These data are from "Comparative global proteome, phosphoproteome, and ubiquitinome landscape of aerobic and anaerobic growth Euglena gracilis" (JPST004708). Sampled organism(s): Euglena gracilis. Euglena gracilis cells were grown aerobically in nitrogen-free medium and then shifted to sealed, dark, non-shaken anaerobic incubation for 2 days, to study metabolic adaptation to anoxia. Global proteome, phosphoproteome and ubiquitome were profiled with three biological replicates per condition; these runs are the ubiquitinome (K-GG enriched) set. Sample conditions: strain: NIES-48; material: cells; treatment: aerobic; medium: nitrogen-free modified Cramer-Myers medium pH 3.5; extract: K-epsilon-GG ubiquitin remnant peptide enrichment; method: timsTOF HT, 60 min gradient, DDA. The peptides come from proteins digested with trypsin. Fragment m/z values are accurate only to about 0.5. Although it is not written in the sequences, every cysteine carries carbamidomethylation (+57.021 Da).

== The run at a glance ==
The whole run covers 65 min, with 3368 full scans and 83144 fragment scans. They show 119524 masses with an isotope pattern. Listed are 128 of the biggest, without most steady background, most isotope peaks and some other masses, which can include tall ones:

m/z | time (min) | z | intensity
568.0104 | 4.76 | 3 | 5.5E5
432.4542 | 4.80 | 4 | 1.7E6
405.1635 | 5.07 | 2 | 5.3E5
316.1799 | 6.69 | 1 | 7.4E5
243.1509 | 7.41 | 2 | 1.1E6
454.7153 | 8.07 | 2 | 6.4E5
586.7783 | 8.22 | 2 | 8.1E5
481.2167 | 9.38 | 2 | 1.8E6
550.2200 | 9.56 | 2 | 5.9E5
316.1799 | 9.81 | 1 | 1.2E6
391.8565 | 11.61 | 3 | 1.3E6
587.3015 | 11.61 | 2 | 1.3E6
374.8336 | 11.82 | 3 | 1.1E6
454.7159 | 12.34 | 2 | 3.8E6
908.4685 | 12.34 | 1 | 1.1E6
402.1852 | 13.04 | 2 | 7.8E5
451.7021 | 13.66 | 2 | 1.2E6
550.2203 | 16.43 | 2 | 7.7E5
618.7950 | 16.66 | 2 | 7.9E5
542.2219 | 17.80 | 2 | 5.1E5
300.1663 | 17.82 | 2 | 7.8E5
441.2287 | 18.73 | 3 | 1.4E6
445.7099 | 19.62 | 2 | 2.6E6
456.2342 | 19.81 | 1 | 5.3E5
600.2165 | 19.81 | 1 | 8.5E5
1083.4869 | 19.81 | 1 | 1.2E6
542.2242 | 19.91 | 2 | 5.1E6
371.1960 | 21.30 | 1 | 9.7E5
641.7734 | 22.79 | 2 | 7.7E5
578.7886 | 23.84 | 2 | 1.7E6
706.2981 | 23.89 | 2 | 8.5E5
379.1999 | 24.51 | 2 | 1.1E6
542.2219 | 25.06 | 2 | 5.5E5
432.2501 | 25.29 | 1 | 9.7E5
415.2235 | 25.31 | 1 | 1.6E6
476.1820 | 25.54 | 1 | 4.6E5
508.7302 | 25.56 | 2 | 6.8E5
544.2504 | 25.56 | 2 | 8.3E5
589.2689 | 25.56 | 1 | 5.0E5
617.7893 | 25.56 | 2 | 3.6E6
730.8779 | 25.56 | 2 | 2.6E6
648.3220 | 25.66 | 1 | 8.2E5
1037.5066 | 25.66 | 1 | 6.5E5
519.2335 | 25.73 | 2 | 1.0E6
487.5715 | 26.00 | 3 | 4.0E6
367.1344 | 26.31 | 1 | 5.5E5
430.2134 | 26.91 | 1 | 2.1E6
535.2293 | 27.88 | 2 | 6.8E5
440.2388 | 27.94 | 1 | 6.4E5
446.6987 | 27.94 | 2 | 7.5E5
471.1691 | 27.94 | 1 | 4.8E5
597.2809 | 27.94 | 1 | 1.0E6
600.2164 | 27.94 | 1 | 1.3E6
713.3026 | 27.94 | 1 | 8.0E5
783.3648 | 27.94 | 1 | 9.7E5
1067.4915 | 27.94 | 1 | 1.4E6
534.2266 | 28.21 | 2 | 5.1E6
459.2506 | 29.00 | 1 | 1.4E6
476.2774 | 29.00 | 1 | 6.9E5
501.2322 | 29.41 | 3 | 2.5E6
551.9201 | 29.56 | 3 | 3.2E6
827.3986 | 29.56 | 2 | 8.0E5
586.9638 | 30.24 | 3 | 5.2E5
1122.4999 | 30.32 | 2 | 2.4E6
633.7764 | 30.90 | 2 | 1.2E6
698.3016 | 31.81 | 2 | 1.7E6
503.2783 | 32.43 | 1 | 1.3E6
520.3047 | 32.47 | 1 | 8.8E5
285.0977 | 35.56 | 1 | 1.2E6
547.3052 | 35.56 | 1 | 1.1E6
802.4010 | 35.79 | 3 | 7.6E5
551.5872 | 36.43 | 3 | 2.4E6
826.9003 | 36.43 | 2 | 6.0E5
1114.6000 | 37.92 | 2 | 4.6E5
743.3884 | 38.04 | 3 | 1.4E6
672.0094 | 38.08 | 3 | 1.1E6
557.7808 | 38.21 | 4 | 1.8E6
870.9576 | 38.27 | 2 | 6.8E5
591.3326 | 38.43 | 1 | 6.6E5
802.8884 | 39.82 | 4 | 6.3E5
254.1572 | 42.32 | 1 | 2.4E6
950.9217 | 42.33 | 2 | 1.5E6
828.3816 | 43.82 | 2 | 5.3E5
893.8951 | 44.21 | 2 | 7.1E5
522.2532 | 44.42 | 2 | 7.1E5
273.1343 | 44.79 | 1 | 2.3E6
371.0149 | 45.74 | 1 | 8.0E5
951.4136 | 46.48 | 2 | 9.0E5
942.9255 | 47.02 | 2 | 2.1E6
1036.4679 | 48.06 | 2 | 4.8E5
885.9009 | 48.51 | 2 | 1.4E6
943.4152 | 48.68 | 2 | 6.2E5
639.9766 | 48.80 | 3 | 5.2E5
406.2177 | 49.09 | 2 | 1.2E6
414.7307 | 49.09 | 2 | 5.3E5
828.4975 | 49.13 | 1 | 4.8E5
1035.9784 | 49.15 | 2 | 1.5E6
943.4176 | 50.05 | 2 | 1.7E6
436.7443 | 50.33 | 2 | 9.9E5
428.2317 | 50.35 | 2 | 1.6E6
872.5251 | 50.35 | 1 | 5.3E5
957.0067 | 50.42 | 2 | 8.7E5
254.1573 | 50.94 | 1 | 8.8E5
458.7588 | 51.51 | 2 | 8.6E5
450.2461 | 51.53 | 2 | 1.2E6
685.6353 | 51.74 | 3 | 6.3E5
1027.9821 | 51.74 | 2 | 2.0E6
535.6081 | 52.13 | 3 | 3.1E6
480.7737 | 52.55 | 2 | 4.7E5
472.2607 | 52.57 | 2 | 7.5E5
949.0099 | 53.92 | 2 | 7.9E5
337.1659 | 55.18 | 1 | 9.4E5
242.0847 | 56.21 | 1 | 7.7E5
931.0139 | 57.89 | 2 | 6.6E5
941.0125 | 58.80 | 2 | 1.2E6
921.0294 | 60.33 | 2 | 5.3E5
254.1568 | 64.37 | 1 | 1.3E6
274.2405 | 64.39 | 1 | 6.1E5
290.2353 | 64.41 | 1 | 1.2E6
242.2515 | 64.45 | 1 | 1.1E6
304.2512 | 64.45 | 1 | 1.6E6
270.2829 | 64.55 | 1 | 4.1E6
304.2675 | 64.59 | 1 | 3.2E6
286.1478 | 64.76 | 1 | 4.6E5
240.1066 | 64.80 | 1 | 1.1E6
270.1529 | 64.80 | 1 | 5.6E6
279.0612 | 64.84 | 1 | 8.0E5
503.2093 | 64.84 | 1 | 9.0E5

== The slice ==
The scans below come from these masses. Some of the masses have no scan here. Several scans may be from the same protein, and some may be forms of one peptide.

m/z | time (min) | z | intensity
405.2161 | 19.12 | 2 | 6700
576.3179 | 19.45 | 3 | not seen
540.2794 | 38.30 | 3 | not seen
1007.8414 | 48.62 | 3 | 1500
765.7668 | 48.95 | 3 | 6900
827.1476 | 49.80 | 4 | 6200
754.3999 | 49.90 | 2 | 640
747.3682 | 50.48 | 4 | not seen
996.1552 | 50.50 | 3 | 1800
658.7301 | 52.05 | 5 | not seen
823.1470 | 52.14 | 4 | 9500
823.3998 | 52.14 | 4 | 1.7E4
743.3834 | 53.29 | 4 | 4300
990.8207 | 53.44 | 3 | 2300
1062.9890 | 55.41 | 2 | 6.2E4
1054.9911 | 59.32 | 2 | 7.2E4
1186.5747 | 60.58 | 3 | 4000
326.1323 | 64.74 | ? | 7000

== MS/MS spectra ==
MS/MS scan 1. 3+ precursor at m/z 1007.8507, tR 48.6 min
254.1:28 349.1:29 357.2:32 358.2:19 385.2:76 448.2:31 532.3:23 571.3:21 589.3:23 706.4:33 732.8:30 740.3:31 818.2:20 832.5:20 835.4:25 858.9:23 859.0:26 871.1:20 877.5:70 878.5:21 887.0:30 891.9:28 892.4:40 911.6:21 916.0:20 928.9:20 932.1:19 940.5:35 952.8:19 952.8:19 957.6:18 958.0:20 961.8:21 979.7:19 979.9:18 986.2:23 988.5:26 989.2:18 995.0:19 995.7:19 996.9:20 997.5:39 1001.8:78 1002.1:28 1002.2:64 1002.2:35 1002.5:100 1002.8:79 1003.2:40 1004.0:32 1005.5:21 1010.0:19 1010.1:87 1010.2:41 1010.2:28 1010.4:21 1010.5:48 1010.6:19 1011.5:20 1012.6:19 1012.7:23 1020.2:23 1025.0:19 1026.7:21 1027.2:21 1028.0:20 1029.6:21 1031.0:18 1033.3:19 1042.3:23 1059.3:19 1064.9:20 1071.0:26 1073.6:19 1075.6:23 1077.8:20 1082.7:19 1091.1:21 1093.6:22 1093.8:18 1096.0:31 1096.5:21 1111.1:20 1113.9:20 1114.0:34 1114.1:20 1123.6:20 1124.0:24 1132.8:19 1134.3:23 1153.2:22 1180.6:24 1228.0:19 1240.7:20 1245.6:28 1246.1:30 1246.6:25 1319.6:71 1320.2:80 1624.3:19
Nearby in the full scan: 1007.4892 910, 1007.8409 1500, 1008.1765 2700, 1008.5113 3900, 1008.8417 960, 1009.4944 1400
Peaks accounted for:
1001.8  parent-H2O 3+
385.2  b4
1319.6  y27 2+
877.5  y8
892.4  y18 2+
997.5  y20 2+
706.4  b16 2+
1096.0  y22 2+
448.2  y4
732.8  y14 2+
887.0  b20 2+
349.1  y3
254.1  b3-H2O
1245.6  y26 2+
835.4  y16 2+
1124.0  b24 2+
1180.6  b25 2+
589.3  b6
532.3  b5
878.5  y8 13C
1029.6  b11
571.3  b6-H2O
ID: LTGIFGGGKPTPLGGGFGTGGWETNTLVSDK
Estimated confidence: very high

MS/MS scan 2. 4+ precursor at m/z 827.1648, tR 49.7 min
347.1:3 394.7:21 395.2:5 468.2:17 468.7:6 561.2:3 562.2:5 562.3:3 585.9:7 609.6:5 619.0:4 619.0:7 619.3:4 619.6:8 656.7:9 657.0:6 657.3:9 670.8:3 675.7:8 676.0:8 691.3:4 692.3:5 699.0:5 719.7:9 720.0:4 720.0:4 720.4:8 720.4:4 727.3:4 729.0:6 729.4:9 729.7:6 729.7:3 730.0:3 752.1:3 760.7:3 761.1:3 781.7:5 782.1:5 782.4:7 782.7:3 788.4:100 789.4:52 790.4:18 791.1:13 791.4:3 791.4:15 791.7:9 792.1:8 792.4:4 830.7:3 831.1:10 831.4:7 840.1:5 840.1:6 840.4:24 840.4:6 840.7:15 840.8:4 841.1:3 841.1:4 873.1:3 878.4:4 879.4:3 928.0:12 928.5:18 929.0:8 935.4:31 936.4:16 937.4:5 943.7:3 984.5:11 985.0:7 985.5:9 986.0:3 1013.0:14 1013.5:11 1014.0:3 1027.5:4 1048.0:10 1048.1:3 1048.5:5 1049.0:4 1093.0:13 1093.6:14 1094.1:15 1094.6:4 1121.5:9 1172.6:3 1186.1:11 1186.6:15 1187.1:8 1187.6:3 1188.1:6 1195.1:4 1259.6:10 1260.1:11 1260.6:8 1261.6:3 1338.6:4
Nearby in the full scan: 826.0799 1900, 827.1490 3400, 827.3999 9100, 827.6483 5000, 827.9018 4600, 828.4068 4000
Peaks accounted for:
788.4  y6
789.4  y6 13C
935.4  y7
840.4  b21 3+
394.7  y6 2+
928.5  b16 2+
468.2  y7 2+
936.4  y7 13C
1186.6  b20 2+
1093.6  b19 2+
1013.0  b18 2+
984.5  b17 2+
1260.1  b21 2+
1121.5  y8
729.4  b19 3+
720.4  b12 2+
831.4  b7
562.2  y4
691.3  y5
1338.6  y10
619.3  b5
ID: YRVAQ[+0.9840]VIHGRWAM[+15.9949]LGVLGCWFPECINR
Estimated confidence: high

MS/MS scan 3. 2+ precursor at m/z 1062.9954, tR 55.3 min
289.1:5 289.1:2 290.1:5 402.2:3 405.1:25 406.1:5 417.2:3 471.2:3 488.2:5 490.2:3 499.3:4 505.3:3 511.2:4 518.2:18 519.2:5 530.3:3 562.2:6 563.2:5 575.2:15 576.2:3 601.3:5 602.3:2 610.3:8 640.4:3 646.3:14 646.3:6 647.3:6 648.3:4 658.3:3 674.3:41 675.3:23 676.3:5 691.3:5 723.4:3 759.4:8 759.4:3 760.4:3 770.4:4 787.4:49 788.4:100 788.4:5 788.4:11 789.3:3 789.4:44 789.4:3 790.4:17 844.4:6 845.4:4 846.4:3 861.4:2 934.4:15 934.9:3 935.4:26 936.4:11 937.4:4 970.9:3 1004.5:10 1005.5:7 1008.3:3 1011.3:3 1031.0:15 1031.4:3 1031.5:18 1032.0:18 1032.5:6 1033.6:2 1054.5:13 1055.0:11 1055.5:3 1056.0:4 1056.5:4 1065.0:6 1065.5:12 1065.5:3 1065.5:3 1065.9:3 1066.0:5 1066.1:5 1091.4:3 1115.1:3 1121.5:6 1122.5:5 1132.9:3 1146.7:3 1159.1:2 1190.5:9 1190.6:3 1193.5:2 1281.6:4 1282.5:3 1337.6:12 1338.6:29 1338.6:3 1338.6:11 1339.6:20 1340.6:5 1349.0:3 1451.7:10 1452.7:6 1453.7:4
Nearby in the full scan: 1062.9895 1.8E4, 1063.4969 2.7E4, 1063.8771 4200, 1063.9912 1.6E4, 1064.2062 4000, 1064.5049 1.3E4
Relative to scan 2, the neutral mass is about 1180.65 Da lighter. Recurring here: that scan's y4, y5, y6, y7, y8 and y10.
Peaks accounted for:
788.4  y6
787.4  b7
674.3  b6
1338.6  y10
935.4  y7
405.1  b3
675.3  b6 13C
518.2  b4
934.4  y15 2+
575.2  b5
646.3  a6
1337.6  b11
936.4  y7 13C
1055.0  parent-NH3 2+
1004.5  b9
1451.7  y11
1190.5  b10
759.4  a7
1005.5  b9 13C
562.2  y4
844.4  b8
1452.7  y11 13C
1121.5  y8
519.2  b4 13C
289.1  y2
406.1  b3 13C
1122.5  y8 13C
691.3  y5
1281.6  y9
576.2  b5 13C
402.2  y3
1282.5  y9 13C
490.2  a4
ID: WAM[+15.9949]LGVLGCWFPECINR
Estimated confidence: very high

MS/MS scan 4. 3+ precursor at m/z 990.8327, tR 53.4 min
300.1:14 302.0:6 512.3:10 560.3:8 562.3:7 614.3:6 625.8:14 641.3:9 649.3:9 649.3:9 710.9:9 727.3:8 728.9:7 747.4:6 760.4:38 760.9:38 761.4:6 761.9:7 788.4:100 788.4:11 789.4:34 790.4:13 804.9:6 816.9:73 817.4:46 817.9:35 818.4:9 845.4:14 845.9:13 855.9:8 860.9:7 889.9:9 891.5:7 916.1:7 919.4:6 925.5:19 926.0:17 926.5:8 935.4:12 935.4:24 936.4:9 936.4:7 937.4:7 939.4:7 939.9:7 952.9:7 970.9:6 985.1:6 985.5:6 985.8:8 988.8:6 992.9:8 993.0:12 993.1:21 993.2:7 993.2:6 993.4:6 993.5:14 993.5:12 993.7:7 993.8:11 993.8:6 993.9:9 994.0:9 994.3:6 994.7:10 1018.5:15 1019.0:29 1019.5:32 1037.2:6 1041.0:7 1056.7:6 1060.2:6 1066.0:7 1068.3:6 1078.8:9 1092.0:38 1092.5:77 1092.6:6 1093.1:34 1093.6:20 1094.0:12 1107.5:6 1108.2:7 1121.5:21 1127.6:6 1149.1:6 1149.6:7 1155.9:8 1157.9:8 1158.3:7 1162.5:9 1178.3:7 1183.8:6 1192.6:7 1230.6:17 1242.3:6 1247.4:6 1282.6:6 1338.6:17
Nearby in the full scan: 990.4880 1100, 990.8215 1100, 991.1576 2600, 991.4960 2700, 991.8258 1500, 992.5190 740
Relative to scan 2, the neutral mass is about 335.15 Da lighter. Recurring here: scan 2's y4, y6, y7, y8 and y10. Shifted by that mass, divided by the ion's charge: that scan's b17 2+ to 816.9 (b15 2+ here), b18 2+ to 845.9 (b16 2+ here), b20 2+ to 1019.0 (b18 2+ here), b21 2+ to 1092.5 (b19 2+ here).
Peaks accounted for:
788.4  y6
1092.5  b19 2+
816.9  b15 2+
760.4  b14 2+
1019.0  b18 2+
935.4  y7
1121.5  y8
925.5  b17 2+
1338.6  y10
300.1  b3
625.8  b11 2+
845.9  b16 2+
512.3  b5
641.3  y9 2+
649.3  b6
936.4  y7 13C
710.9  b13 2+
560.3  b10 2+
562.3  y4
860.9  y14 2+
ID: VAQ[+0.9840]VIHGRWAMLGVLGCWFPECINR
Estimated confidence: moderate

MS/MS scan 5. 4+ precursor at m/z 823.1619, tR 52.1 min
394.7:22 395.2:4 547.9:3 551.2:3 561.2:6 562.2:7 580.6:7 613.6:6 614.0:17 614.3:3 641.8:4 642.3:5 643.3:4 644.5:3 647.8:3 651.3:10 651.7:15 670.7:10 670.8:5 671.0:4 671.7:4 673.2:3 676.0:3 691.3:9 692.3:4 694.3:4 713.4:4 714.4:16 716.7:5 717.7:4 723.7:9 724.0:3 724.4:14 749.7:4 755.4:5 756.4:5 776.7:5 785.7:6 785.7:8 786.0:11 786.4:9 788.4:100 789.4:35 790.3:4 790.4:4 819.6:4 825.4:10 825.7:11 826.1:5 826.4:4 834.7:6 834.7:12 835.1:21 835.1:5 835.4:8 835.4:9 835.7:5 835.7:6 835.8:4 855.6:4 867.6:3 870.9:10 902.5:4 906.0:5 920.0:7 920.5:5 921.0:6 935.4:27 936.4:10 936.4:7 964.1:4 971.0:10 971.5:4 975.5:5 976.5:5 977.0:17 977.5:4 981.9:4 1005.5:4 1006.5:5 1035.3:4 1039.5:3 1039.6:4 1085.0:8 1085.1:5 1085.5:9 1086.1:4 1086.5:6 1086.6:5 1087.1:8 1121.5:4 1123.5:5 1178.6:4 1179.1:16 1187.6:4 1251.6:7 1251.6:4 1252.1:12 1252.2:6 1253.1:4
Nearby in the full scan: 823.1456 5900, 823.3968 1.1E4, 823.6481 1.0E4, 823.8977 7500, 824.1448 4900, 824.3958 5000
Compared with scan 2, the neutral mass is about 16.01 Da lighter. The peaks in common include scan 2's y4, y5, y6, y6 2+, y7 and y8. Shifted by that mass, divided by the ion's charge: scan 2's b19 2+ to 1085.5, b21 2+ to 1252.1, b21 3+ to 835.1.
Peaks accounted for:
788.4  y6
789.4  y6 13C
935.4  y7
394.7  y6 2+
835.1  b21 3+
614.0  b16 3+
977.0  b17 2+
651.7  b17 3+
1252.1  b21 2+
936.4  y7 13C
670.7  b18 3+
870.9  b15 2+
691.3  y5
1085.5  b19 2+
562.2  y4
1121.5  y8
692.3  y5 13C
ID: YRVAQ[+0.9840]VIHGRWAMLGVLGCWFPECINR
Estimated confidence: moderate

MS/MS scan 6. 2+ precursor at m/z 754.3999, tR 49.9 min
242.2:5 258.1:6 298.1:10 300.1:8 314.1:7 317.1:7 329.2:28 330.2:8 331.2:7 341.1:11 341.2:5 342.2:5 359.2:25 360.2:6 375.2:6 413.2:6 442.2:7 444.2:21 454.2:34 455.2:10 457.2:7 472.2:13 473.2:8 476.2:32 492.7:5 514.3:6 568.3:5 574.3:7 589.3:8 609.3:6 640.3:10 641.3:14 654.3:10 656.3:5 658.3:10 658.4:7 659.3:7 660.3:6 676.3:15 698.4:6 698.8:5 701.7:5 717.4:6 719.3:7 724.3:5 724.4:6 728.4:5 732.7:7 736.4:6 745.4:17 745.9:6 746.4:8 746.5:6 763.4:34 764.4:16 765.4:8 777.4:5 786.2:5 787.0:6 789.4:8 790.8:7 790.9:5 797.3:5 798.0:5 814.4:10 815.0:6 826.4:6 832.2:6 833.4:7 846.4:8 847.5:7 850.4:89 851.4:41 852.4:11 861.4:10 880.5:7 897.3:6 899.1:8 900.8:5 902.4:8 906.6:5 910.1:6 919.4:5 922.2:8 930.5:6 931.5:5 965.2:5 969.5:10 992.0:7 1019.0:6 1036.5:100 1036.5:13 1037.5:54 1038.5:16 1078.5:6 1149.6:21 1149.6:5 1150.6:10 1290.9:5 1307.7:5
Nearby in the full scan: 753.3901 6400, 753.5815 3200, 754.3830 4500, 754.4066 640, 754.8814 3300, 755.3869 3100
Peaks accounted for:
1036.5  y9
850.4  y8
851.4  y8 13C
763.4  y7
454.2  b5-H2O
476.2  y4
329.2  y3
359.2  b4
1149.6  y10
444.2  a5
764.4  y7 13C
676.3  y6
641.3  b6-NH3
472.2  b5
341.1  b4-H2O
658.3  b6
814.4  b8-H2O
654.3  y12 2+
455.2  b5-H2O 13C
640.3  b6-H2O
589.3  y5
833.4  y8-NH3
717.4  a7
258.1  b3
360.2  b4 13C
1307.7  y12
919.4  b9
ID: SLGTIWSSSLFPGR
Estimated confidence: very high

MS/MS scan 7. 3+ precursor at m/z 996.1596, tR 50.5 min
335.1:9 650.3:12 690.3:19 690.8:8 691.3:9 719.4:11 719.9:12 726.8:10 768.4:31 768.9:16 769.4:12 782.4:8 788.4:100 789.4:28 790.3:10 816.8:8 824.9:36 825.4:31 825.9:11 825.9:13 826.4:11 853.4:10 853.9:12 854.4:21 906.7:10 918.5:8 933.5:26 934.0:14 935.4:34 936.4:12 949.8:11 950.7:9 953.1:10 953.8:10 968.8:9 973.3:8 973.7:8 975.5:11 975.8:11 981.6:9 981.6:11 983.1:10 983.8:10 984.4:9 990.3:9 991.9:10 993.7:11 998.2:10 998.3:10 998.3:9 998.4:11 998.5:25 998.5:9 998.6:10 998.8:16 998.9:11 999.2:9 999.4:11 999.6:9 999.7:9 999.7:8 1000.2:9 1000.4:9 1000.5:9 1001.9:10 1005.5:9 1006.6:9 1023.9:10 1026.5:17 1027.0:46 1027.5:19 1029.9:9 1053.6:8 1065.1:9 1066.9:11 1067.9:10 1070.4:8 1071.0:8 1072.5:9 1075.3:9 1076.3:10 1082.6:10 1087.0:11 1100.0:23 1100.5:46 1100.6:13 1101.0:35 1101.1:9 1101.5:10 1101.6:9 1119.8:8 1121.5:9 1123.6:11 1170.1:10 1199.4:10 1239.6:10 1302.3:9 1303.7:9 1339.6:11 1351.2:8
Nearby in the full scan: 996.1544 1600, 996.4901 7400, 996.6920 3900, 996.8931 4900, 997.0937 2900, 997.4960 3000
Compared with scan 2, the neutral mass is about 319.17 Da lighter. The peaks in common include that scan's y6, y7 and y8. Shifted by that mass, divided by the ion's charge: scan 2's b17 2+ to 824.9 (b15 2+ here), b18 2+ to 853.4 (b16 2+ here), b20 2+ to 1027.0 (b18 2+ here), b21 2+ to 1100.5 (b19 2+ here).
Peaks accounted for:
788.4  y6
1027.0  b18 2+
1100.5  b19 2+
824.9  b15 2+
935.4  y7
768.4  b14 2+
789.4  y6 13C
690.3  b12 2+
936.4  y7 13C
853.4  b16 2+
1121.5  y8
ID: VAQ[+0.9840]VIHGRWAM[+15.9949]LGVLGCWFPECINR
Estimated confidence: low

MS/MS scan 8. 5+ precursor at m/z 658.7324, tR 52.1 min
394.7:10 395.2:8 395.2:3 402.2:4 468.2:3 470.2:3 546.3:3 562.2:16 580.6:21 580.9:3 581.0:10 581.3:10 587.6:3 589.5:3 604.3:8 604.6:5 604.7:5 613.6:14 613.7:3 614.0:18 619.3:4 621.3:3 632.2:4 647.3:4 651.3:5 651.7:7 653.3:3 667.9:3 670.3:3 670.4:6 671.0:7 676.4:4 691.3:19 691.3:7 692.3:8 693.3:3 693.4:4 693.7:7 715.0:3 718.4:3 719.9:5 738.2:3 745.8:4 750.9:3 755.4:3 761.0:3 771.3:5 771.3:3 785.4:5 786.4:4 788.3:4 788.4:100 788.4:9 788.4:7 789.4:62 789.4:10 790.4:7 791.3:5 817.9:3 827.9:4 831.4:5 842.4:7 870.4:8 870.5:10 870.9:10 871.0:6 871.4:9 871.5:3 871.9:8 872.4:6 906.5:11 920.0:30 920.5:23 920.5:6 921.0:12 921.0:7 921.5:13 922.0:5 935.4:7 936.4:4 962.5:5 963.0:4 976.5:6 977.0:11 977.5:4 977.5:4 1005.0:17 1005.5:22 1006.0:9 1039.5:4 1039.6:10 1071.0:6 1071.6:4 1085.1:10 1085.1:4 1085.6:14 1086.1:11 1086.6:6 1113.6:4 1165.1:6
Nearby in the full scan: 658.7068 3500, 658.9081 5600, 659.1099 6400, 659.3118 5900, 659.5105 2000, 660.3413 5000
Against scan 2, the neutral mass is about 16.00 Da lighter. The peaks in common include scan 2's b5, b7, y4, y5, y6 and y7. Shifted by that mass, divided by the ion's charge: scan 2's b19 2+ to 1085.6.
Peaks accounted for:
788.4  y6
920.0  b16 2+
1005.5  b18 2+
691.3  y5
614.0  b16 3+
562.2  y4
1085.6  b19 2+
977.0  b17 2+
870.9  b15 2+
581.0  b15 3+
935.4  y7
831.4  b7
936.4  y7 13C
619.3  b5
718.4  b6
ID: YRVAQ[+0.9840]VIHGRWAMLGVLGCWFPECINR
Estimated confidence: high

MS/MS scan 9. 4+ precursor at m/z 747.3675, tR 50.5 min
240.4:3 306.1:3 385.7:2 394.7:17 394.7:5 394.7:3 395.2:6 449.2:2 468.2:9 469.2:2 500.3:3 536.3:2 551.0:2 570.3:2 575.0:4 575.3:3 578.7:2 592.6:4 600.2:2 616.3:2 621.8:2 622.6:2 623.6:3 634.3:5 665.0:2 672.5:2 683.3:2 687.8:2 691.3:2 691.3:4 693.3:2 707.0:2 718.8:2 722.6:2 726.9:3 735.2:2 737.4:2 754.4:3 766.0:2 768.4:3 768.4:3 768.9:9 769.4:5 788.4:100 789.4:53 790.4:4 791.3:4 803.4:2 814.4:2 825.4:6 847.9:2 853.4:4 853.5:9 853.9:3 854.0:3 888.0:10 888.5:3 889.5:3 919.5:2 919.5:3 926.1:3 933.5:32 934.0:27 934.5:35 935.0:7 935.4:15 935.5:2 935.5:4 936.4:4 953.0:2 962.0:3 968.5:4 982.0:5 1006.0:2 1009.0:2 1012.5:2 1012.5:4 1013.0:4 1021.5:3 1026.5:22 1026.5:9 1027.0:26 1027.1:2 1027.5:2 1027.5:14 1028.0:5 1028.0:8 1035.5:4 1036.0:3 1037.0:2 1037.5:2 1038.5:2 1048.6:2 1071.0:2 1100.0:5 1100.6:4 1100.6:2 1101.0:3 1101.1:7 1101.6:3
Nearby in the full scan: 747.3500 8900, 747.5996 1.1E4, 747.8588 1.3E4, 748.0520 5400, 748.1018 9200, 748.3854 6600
Compared with scan 2, the neutral mass is about 319.19 Da lighter. Shared peaks include that scan's y5, y6, y6 2+ and y7 2+. Shifted by that mass, divided by the ion's charge: that scan's b16 2+ to 768.9 (b14 2+ here), b18 2+ to 853.5 (b16 2+ here), b19 2+ to 933.5 (b17 2+ here), b20 2+ to 1027.0 (b18 2+ here).
Peaks accounted for:
788.4  y6
789.4  y6 13C
934.5  y15 2+
933.5  b17 2+
1027.0  b18 2+
394.7  y6 2+
468.2  y7 2+
853.5  b16 2+
768.9  b14 2+
691.3  y5
ID: VAQ[+0.9840]VIHGRWAM[+15.9949]LGVLGCWFPECINR
Estimated confidence: moderate

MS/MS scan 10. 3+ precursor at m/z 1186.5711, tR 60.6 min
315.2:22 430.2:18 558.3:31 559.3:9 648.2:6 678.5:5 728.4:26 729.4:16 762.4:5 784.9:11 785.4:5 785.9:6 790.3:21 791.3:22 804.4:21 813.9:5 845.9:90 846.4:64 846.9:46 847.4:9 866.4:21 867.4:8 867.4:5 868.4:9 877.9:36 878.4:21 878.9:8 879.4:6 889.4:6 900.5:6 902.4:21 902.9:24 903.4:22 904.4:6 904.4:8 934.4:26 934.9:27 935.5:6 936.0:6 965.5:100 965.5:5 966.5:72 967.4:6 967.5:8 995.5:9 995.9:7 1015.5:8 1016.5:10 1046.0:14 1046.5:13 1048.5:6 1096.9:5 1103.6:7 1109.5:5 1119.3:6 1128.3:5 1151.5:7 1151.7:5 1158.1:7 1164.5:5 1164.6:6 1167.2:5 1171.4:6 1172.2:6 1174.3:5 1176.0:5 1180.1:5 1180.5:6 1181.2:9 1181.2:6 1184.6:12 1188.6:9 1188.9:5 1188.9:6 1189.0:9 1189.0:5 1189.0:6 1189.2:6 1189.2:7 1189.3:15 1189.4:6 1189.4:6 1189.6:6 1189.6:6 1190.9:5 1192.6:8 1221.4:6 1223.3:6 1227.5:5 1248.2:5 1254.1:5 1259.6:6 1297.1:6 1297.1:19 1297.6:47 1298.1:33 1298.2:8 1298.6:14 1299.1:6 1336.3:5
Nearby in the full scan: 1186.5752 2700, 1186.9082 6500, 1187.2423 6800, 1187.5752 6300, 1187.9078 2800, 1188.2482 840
Peaks accounted for:
965.5  b9
845.9  y17 2+
877.9  b16 2+
558.3  y6
934.9  b17 2+
728.4  y8
902.9  y18 2+
315.2  y3
866.4  b8
1297.1  y25 2+
430.2  y4
729.4  y8 13C
1046.0  y21 2+
1184.6  y12-NH3 or y23 2+
784.9  b14 2+
995.5  y20 2+
559.3  y6 13C
867.4  b8 13C
1015.5  y11
900.5  y10
ID: WLGGFTGFVPEYLTGELPGDYGWDTAGLGADPAK
Estimated confidence: high

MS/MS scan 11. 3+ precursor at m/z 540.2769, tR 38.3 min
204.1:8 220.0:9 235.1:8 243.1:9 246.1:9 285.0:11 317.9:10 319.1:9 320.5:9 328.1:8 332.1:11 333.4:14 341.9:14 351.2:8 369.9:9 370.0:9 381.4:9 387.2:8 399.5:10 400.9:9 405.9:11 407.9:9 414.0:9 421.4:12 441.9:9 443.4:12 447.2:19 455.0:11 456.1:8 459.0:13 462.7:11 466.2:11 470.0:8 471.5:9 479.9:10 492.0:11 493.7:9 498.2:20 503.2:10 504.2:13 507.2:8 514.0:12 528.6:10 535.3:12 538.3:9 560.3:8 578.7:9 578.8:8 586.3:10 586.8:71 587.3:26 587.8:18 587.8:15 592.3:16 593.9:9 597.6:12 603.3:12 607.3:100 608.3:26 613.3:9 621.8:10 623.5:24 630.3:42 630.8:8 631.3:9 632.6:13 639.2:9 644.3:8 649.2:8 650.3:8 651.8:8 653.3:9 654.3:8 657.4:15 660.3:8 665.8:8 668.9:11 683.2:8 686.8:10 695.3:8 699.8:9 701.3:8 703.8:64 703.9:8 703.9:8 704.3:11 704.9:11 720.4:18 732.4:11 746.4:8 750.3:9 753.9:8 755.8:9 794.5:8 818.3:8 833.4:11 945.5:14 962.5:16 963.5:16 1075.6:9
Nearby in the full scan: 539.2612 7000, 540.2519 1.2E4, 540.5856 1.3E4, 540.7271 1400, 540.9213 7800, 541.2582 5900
Peaks accounted for:
607.3  y5
586.8  y10 2+
703.8  y12 2+
630.3  y11 2+
608.3  y5 13C
447.2  b4
720.4  y6
962.5  y8
657.4  b6
332.1  a3
1075.6  y9
538.3  y9 2+
387.2  y3
ID: DPFSPLNKLYGPDR
Estimated confidence: very high

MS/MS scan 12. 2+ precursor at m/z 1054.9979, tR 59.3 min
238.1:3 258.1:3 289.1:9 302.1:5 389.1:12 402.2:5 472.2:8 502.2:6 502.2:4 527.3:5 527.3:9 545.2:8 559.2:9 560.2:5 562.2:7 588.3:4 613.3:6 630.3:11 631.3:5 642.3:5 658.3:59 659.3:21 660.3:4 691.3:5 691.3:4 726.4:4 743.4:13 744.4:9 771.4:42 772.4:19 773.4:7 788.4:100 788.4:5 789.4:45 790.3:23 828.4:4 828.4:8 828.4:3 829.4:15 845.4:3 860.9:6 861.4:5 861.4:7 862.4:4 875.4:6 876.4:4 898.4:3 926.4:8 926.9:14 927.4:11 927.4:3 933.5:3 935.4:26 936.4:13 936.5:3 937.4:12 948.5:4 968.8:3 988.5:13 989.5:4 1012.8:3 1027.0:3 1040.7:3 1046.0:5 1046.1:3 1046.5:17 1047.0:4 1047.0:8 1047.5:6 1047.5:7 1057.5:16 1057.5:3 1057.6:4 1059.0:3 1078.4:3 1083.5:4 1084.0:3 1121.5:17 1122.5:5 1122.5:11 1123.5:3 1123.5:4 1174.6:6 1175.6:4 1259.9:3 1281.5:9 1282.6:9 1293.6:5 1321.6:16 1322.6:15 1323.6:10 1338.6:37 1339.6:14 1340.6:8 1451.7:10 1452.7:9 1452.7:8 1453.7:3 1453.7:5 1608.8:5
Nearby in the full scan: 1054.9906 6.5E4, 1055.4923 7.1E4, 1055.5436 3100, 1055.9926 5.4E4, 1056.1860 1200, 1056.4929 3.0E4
Compared with scan 3, this peptide measures about 15.99 Da lighter. Recurring here: that scan's y4, y5, y6, y7, y8, y9, y10 and y11. Moved by the same mass: scan 3's b3 to 389.1, b4 to 502.2, b5 to 559.2, b6 to 658.3, b7 to 771.4.
Peaks accounted for:
788.4  y6
658.3  b6
771.4  b7
1338.6  y10
935.4  y7
659.3  b6 13C
772.4  b7 13C
1121.5  y8
1321.6  b11
1322.6  b11 13C
926.9  y15 2+
1339.6  y10 13C
743.4  a7
936.4  y7 13C
988.5  b9
389.1  b3
630.3  a6
1451.7  y11
559.2  b5
1452.7  y11 13C
289.1  y2
1281.5  y9
545.2  y4-NH3
828.4  b8
562.2  y4
1174.6  b10
502.2  b4
860.9  y14 2+
1046.0  parent-H2O 2+
1293.6  a11
691.3  y5
402.2  y3
1122.5  y8 13C
989.5  b9 13C
726.4  y11 2+
1175.6  b10 13C
258.1  b2
ID: WAMLGVLGCWFPECINR
Estimated confidence: very high

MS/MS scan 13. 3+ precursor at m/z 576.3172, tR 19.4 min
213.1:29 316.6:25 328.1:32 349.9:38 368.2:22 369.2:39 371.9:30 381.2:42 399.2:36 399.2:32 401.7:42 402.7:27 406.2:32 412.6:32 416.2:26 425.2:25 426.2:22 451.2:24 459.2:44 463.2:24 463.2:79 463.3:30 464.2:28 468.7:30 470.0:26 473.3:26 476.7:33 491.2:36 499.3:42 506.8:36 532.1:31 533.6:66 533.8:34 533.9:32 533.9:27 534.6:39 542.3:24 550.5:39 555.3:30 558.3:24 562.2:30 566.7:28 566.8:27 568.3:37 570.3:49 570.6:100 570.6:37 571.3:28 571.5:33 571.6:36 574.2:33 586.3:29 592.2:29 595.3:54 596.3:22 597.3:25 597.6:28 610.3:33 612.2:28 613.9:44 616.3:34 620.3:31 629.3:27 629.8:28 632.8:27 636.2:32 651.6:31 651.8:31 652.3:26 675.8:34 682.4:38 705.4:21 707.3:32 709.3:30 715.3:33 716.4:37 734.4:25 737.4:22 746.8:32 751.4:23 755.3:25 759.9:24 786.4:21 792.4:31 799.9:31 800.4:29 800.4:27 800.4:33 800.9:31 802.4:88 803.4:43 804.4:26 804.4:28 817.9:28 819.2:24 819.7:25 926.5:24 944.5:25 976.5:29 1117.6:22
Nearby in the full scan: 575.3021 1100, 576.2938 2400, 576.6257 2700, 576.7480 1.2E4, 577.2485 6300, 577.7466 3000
Peaks accounted for:
570.6  parent-H2O 3+
802.4  y7
463.2  b10 2+
595.3  b7
459.2  y8 2+
803.4  y7 13C
682.4  b8
616.3  y11 2+
533.8  y16 3+
800.4  y16 2+
406.2  b9 2+
651.8  y12 2+
213.1  b5 2+
566.7  y10 2+
629.3  b13 2+
734.4  b15 2+
425.2  b5
558.3  y5
751.4  y15 2+
368.2  b4
596.3  b7 13C
705.4  y6
ID: KPAAGAVSKDPFSPLNK
Estimated confidence: very high

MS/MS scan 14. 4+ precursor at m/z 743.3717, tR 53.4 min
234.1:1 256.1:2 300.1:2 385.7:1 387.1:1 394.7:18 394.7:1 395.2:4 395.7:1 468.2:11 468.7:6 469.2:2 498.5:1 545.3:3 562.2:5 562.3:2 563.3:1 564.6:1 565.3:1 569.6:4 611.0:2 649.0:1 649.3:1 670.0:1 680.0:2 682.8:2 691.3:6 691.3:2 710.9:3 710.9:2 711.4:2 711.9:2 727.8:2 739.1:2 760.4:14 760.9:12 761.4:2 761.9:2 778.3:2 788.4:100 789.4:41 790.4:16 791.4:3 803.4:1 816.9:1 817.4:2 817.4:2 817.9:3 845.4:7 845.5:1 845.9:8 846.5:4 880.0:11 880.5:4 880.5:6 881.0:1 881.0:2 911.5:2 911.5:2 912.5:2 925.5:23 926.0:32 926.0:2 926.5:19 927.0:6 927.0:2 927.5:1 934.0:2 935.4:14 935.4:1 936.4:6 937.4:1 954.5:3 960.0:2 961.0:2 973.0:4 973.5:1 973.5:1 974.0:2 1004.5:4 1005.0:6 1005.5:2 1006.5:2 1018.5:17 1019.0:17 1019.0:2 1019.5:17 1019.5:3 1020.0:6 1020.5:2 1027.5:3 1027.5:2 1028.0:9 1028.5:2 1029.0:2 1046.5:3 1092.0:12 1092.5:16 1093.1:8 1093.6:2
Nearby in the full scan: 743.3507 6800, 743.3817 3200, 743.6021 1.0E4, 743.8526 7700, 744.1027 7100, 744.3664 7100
Compared with scan 8, this peptide measures about 319.17 Da lighter. The peaks in common include that scan's y4, y5, y6 and y7. Moved by the same mass, divided by the ion's charge: that scan's b16 2+ to 760.4 (b14 2+ here), b18 2+ to 845.9 (b16 2+ here), b19 2+ to 926.0 (b17 2+ here).
Peaks accounted for:
788.4  y6
789.4  y6 13C
926.0  b17 2+
394.7  y6 2+
1018.5  b18 2+
1092.5  b19 2+
935.4  y7
760.4  b14 2+
468.2  y7 2+
845.9  b16 2+
691.3  y5
562.2  y4
710.9  b13 2+
ID: VAQ[+0.9840]VIHGRWAMLGVLGCWFPECINR
Estimated confidence: high

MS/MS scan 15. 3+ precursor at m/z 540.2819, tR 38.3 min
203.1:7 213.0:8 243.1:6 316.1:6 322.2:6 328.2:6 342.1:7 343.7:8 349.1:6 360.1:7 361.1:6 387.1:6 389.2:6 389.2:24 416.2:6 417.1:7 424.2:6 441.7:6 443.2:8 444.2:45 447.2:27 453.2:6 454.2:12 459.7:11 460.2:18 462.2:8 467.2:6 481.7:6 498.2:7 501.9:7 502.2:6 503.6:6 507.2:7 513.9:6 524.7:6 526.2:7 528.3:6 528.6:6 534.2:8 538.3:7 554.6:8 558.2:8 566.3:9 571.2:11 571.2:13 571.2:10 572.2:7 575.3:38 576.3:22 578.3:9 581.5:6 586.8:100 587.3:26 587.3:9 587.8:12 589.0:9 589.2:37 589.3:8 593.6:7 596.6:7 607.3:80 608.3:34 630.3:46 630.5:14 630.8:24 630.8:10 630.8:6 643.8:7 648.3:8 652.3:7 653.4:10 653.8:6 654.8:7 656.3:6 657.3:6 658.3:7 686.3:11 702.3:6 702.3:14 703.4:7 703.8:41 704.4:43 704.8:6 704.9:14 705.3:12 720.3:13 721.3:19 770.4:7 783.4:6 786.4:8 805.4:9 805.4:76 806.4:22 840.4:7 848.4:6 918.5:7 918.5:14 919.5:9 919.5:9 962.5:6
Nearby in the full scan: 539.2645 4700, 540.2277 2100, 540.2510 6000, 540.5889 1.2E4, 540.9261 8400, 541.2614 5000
The same precursor as scan 11 and at about the same time. The peaks in common include that scan's b4, y3, y5, y6, y8, y10 2+ and y11 2+.
Peaks accounted for:
586.8  y10 2+
607.3  y5
630.3  y11 2+
444.2  y4
704.4  y12 2+
608.3  y5 13C
447.2  b4
702.3  y6-H2O
720.3  y6
589.3  y5-H2O
213.0  b2
360.1  b3
848.4  y7
962.5  y8
387.1  y3
ID: DPFSPLNKLYGPDR
Estimated confidence: very high

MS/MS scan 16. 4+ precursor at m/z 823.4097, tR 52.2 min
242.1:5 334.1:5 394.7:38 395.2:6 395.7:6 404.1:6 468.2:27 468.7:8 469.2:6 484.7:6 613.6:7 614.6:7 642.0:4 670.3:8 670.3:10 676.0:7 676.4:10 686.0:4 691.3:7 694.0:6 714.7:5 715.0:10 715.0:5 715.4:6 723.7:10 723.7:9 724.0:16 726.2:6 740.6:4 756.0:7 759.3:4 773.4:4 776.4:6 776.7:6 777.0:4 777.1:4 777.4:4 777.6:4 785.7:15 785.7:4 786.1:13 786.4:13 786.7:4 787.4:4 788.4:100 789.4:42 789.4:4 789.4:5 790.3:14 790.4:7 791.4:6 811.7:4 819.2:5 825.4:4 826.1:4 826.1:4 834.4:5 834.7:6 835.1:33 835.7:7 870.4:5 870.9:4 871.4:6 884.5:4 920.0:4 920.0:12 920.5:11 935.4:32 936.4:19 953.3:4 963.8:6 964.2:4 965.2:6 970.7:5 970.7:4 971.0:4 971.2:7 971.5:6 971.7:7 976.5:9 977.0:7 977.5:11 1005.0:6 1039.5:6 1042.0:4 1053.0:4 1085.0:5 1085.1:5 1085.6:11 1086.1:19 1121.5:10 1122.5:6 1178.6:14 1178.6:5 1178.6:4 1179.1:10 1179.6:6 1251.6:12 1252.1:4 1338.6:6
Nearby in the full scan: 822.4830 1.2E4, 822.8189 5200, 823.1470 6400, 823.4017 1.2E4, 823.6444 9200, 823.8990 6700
Peaks accounted for:
788.4  y6
789.4  y6 13C
394.7  y6 2+
835.1  b21 3+
935.4  y7
468.2  y7 2+
936.4  y7 13C
724.0  b19 3+
785.7  b13 2+ or b20 3+
1178.6  b20 2+
1251.6  b21 2+
920.0  b16 2+
1121.5  y8
976.5  b17 2+
670.3  y10 2+ or b18 3+
691.3  y5
1122.5  y8 13C
1338.6  y10
1085.1  b19 2+
ID: YRVAQ[+0.9840]VIHGRWAMLGVLGCWFPECINR at M+1
Estimated confidence: high

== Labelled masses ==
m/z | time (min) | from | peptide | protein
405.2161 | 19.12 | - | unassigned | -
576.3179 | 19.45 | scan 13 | KPAAGAVSKDPFSPLNK | LHCPII
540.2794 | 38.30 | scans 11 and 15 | DPFSPLNKLYGPDR | LHCPII
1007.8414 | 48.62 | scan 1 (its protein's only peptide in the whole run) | LTGIFGGGKPTPLGGGFGTGGWETNTLVSDK | PRK (rests on one peptide)
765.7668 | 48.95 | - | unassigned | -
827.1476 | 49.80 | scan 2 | YRVAQ[+0.9840]VIHGRWAM[+15.9949]LGVLGCWFPECINR | LHCPII
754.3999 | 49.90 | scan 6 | SLGTIWSSSLFPGR | Protoporphyrinogen oxidase (F5BT24)
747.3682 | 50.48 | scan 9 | VAQ[+0.9840]VIHGRWAM[+15.9949]LGVLGCWFPECINR (uncertain) | LHCPII, if the peptide is right
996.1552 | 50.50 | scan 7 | VAQ[+0.9840]VIHGRWAM[+15.9949]LGVLGCWFPECINR (uncertain) | LHCPII, if the peptide is right
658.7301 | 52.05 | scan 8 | YRVAQ[+0.9840]VIHGRWAMLGVLGCWFPECINR | LHCPII
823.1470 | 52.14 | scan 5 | YRVAQ[+0.9840]VIHGRWAMLGVLGCWFPECINR (uncertain) | LHCPII, if the peptide is right
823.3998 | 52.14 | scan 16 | YRVAQ[+0.9840]VIHGRWAMLGVLGCWFPECINR at M+1 | LHCPII
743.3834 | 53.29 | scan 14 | VAQ[+0.9840]VIHGRWAMLGVLGCWFPECINR | LHCPII
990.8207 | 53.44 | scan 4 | VAQ[+0.9840]VIHGRWAMLGVLGCWFPECINR (uncertain) | LHCPII, if the peptide is right
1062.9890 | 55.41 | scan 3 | WAM[+15.9949]LGVLGCWFPECINR | LHCPII
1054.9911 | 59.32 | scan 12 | WAMLGVLGCWFPECINR | LHCPII
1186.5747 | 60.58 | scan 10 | WLGGFTGFVPEYLTGELPGDYGWDTAGLGADPAK | LHCPII
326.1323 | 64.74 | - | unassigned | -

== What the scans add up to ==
- Scans 2, 3, 8, 10, 11, 12, 13, 14, 15 and 16: 6 peptides of Light harvesting chlorophyll a /b binding protein of PSII (LHCPII, Q39725, Euglena gracilis). These scans cover residues 820-842, 845-878 and 882-908 of its 1055 residues. Scans 4, 5, 7 and 9 may belong here too.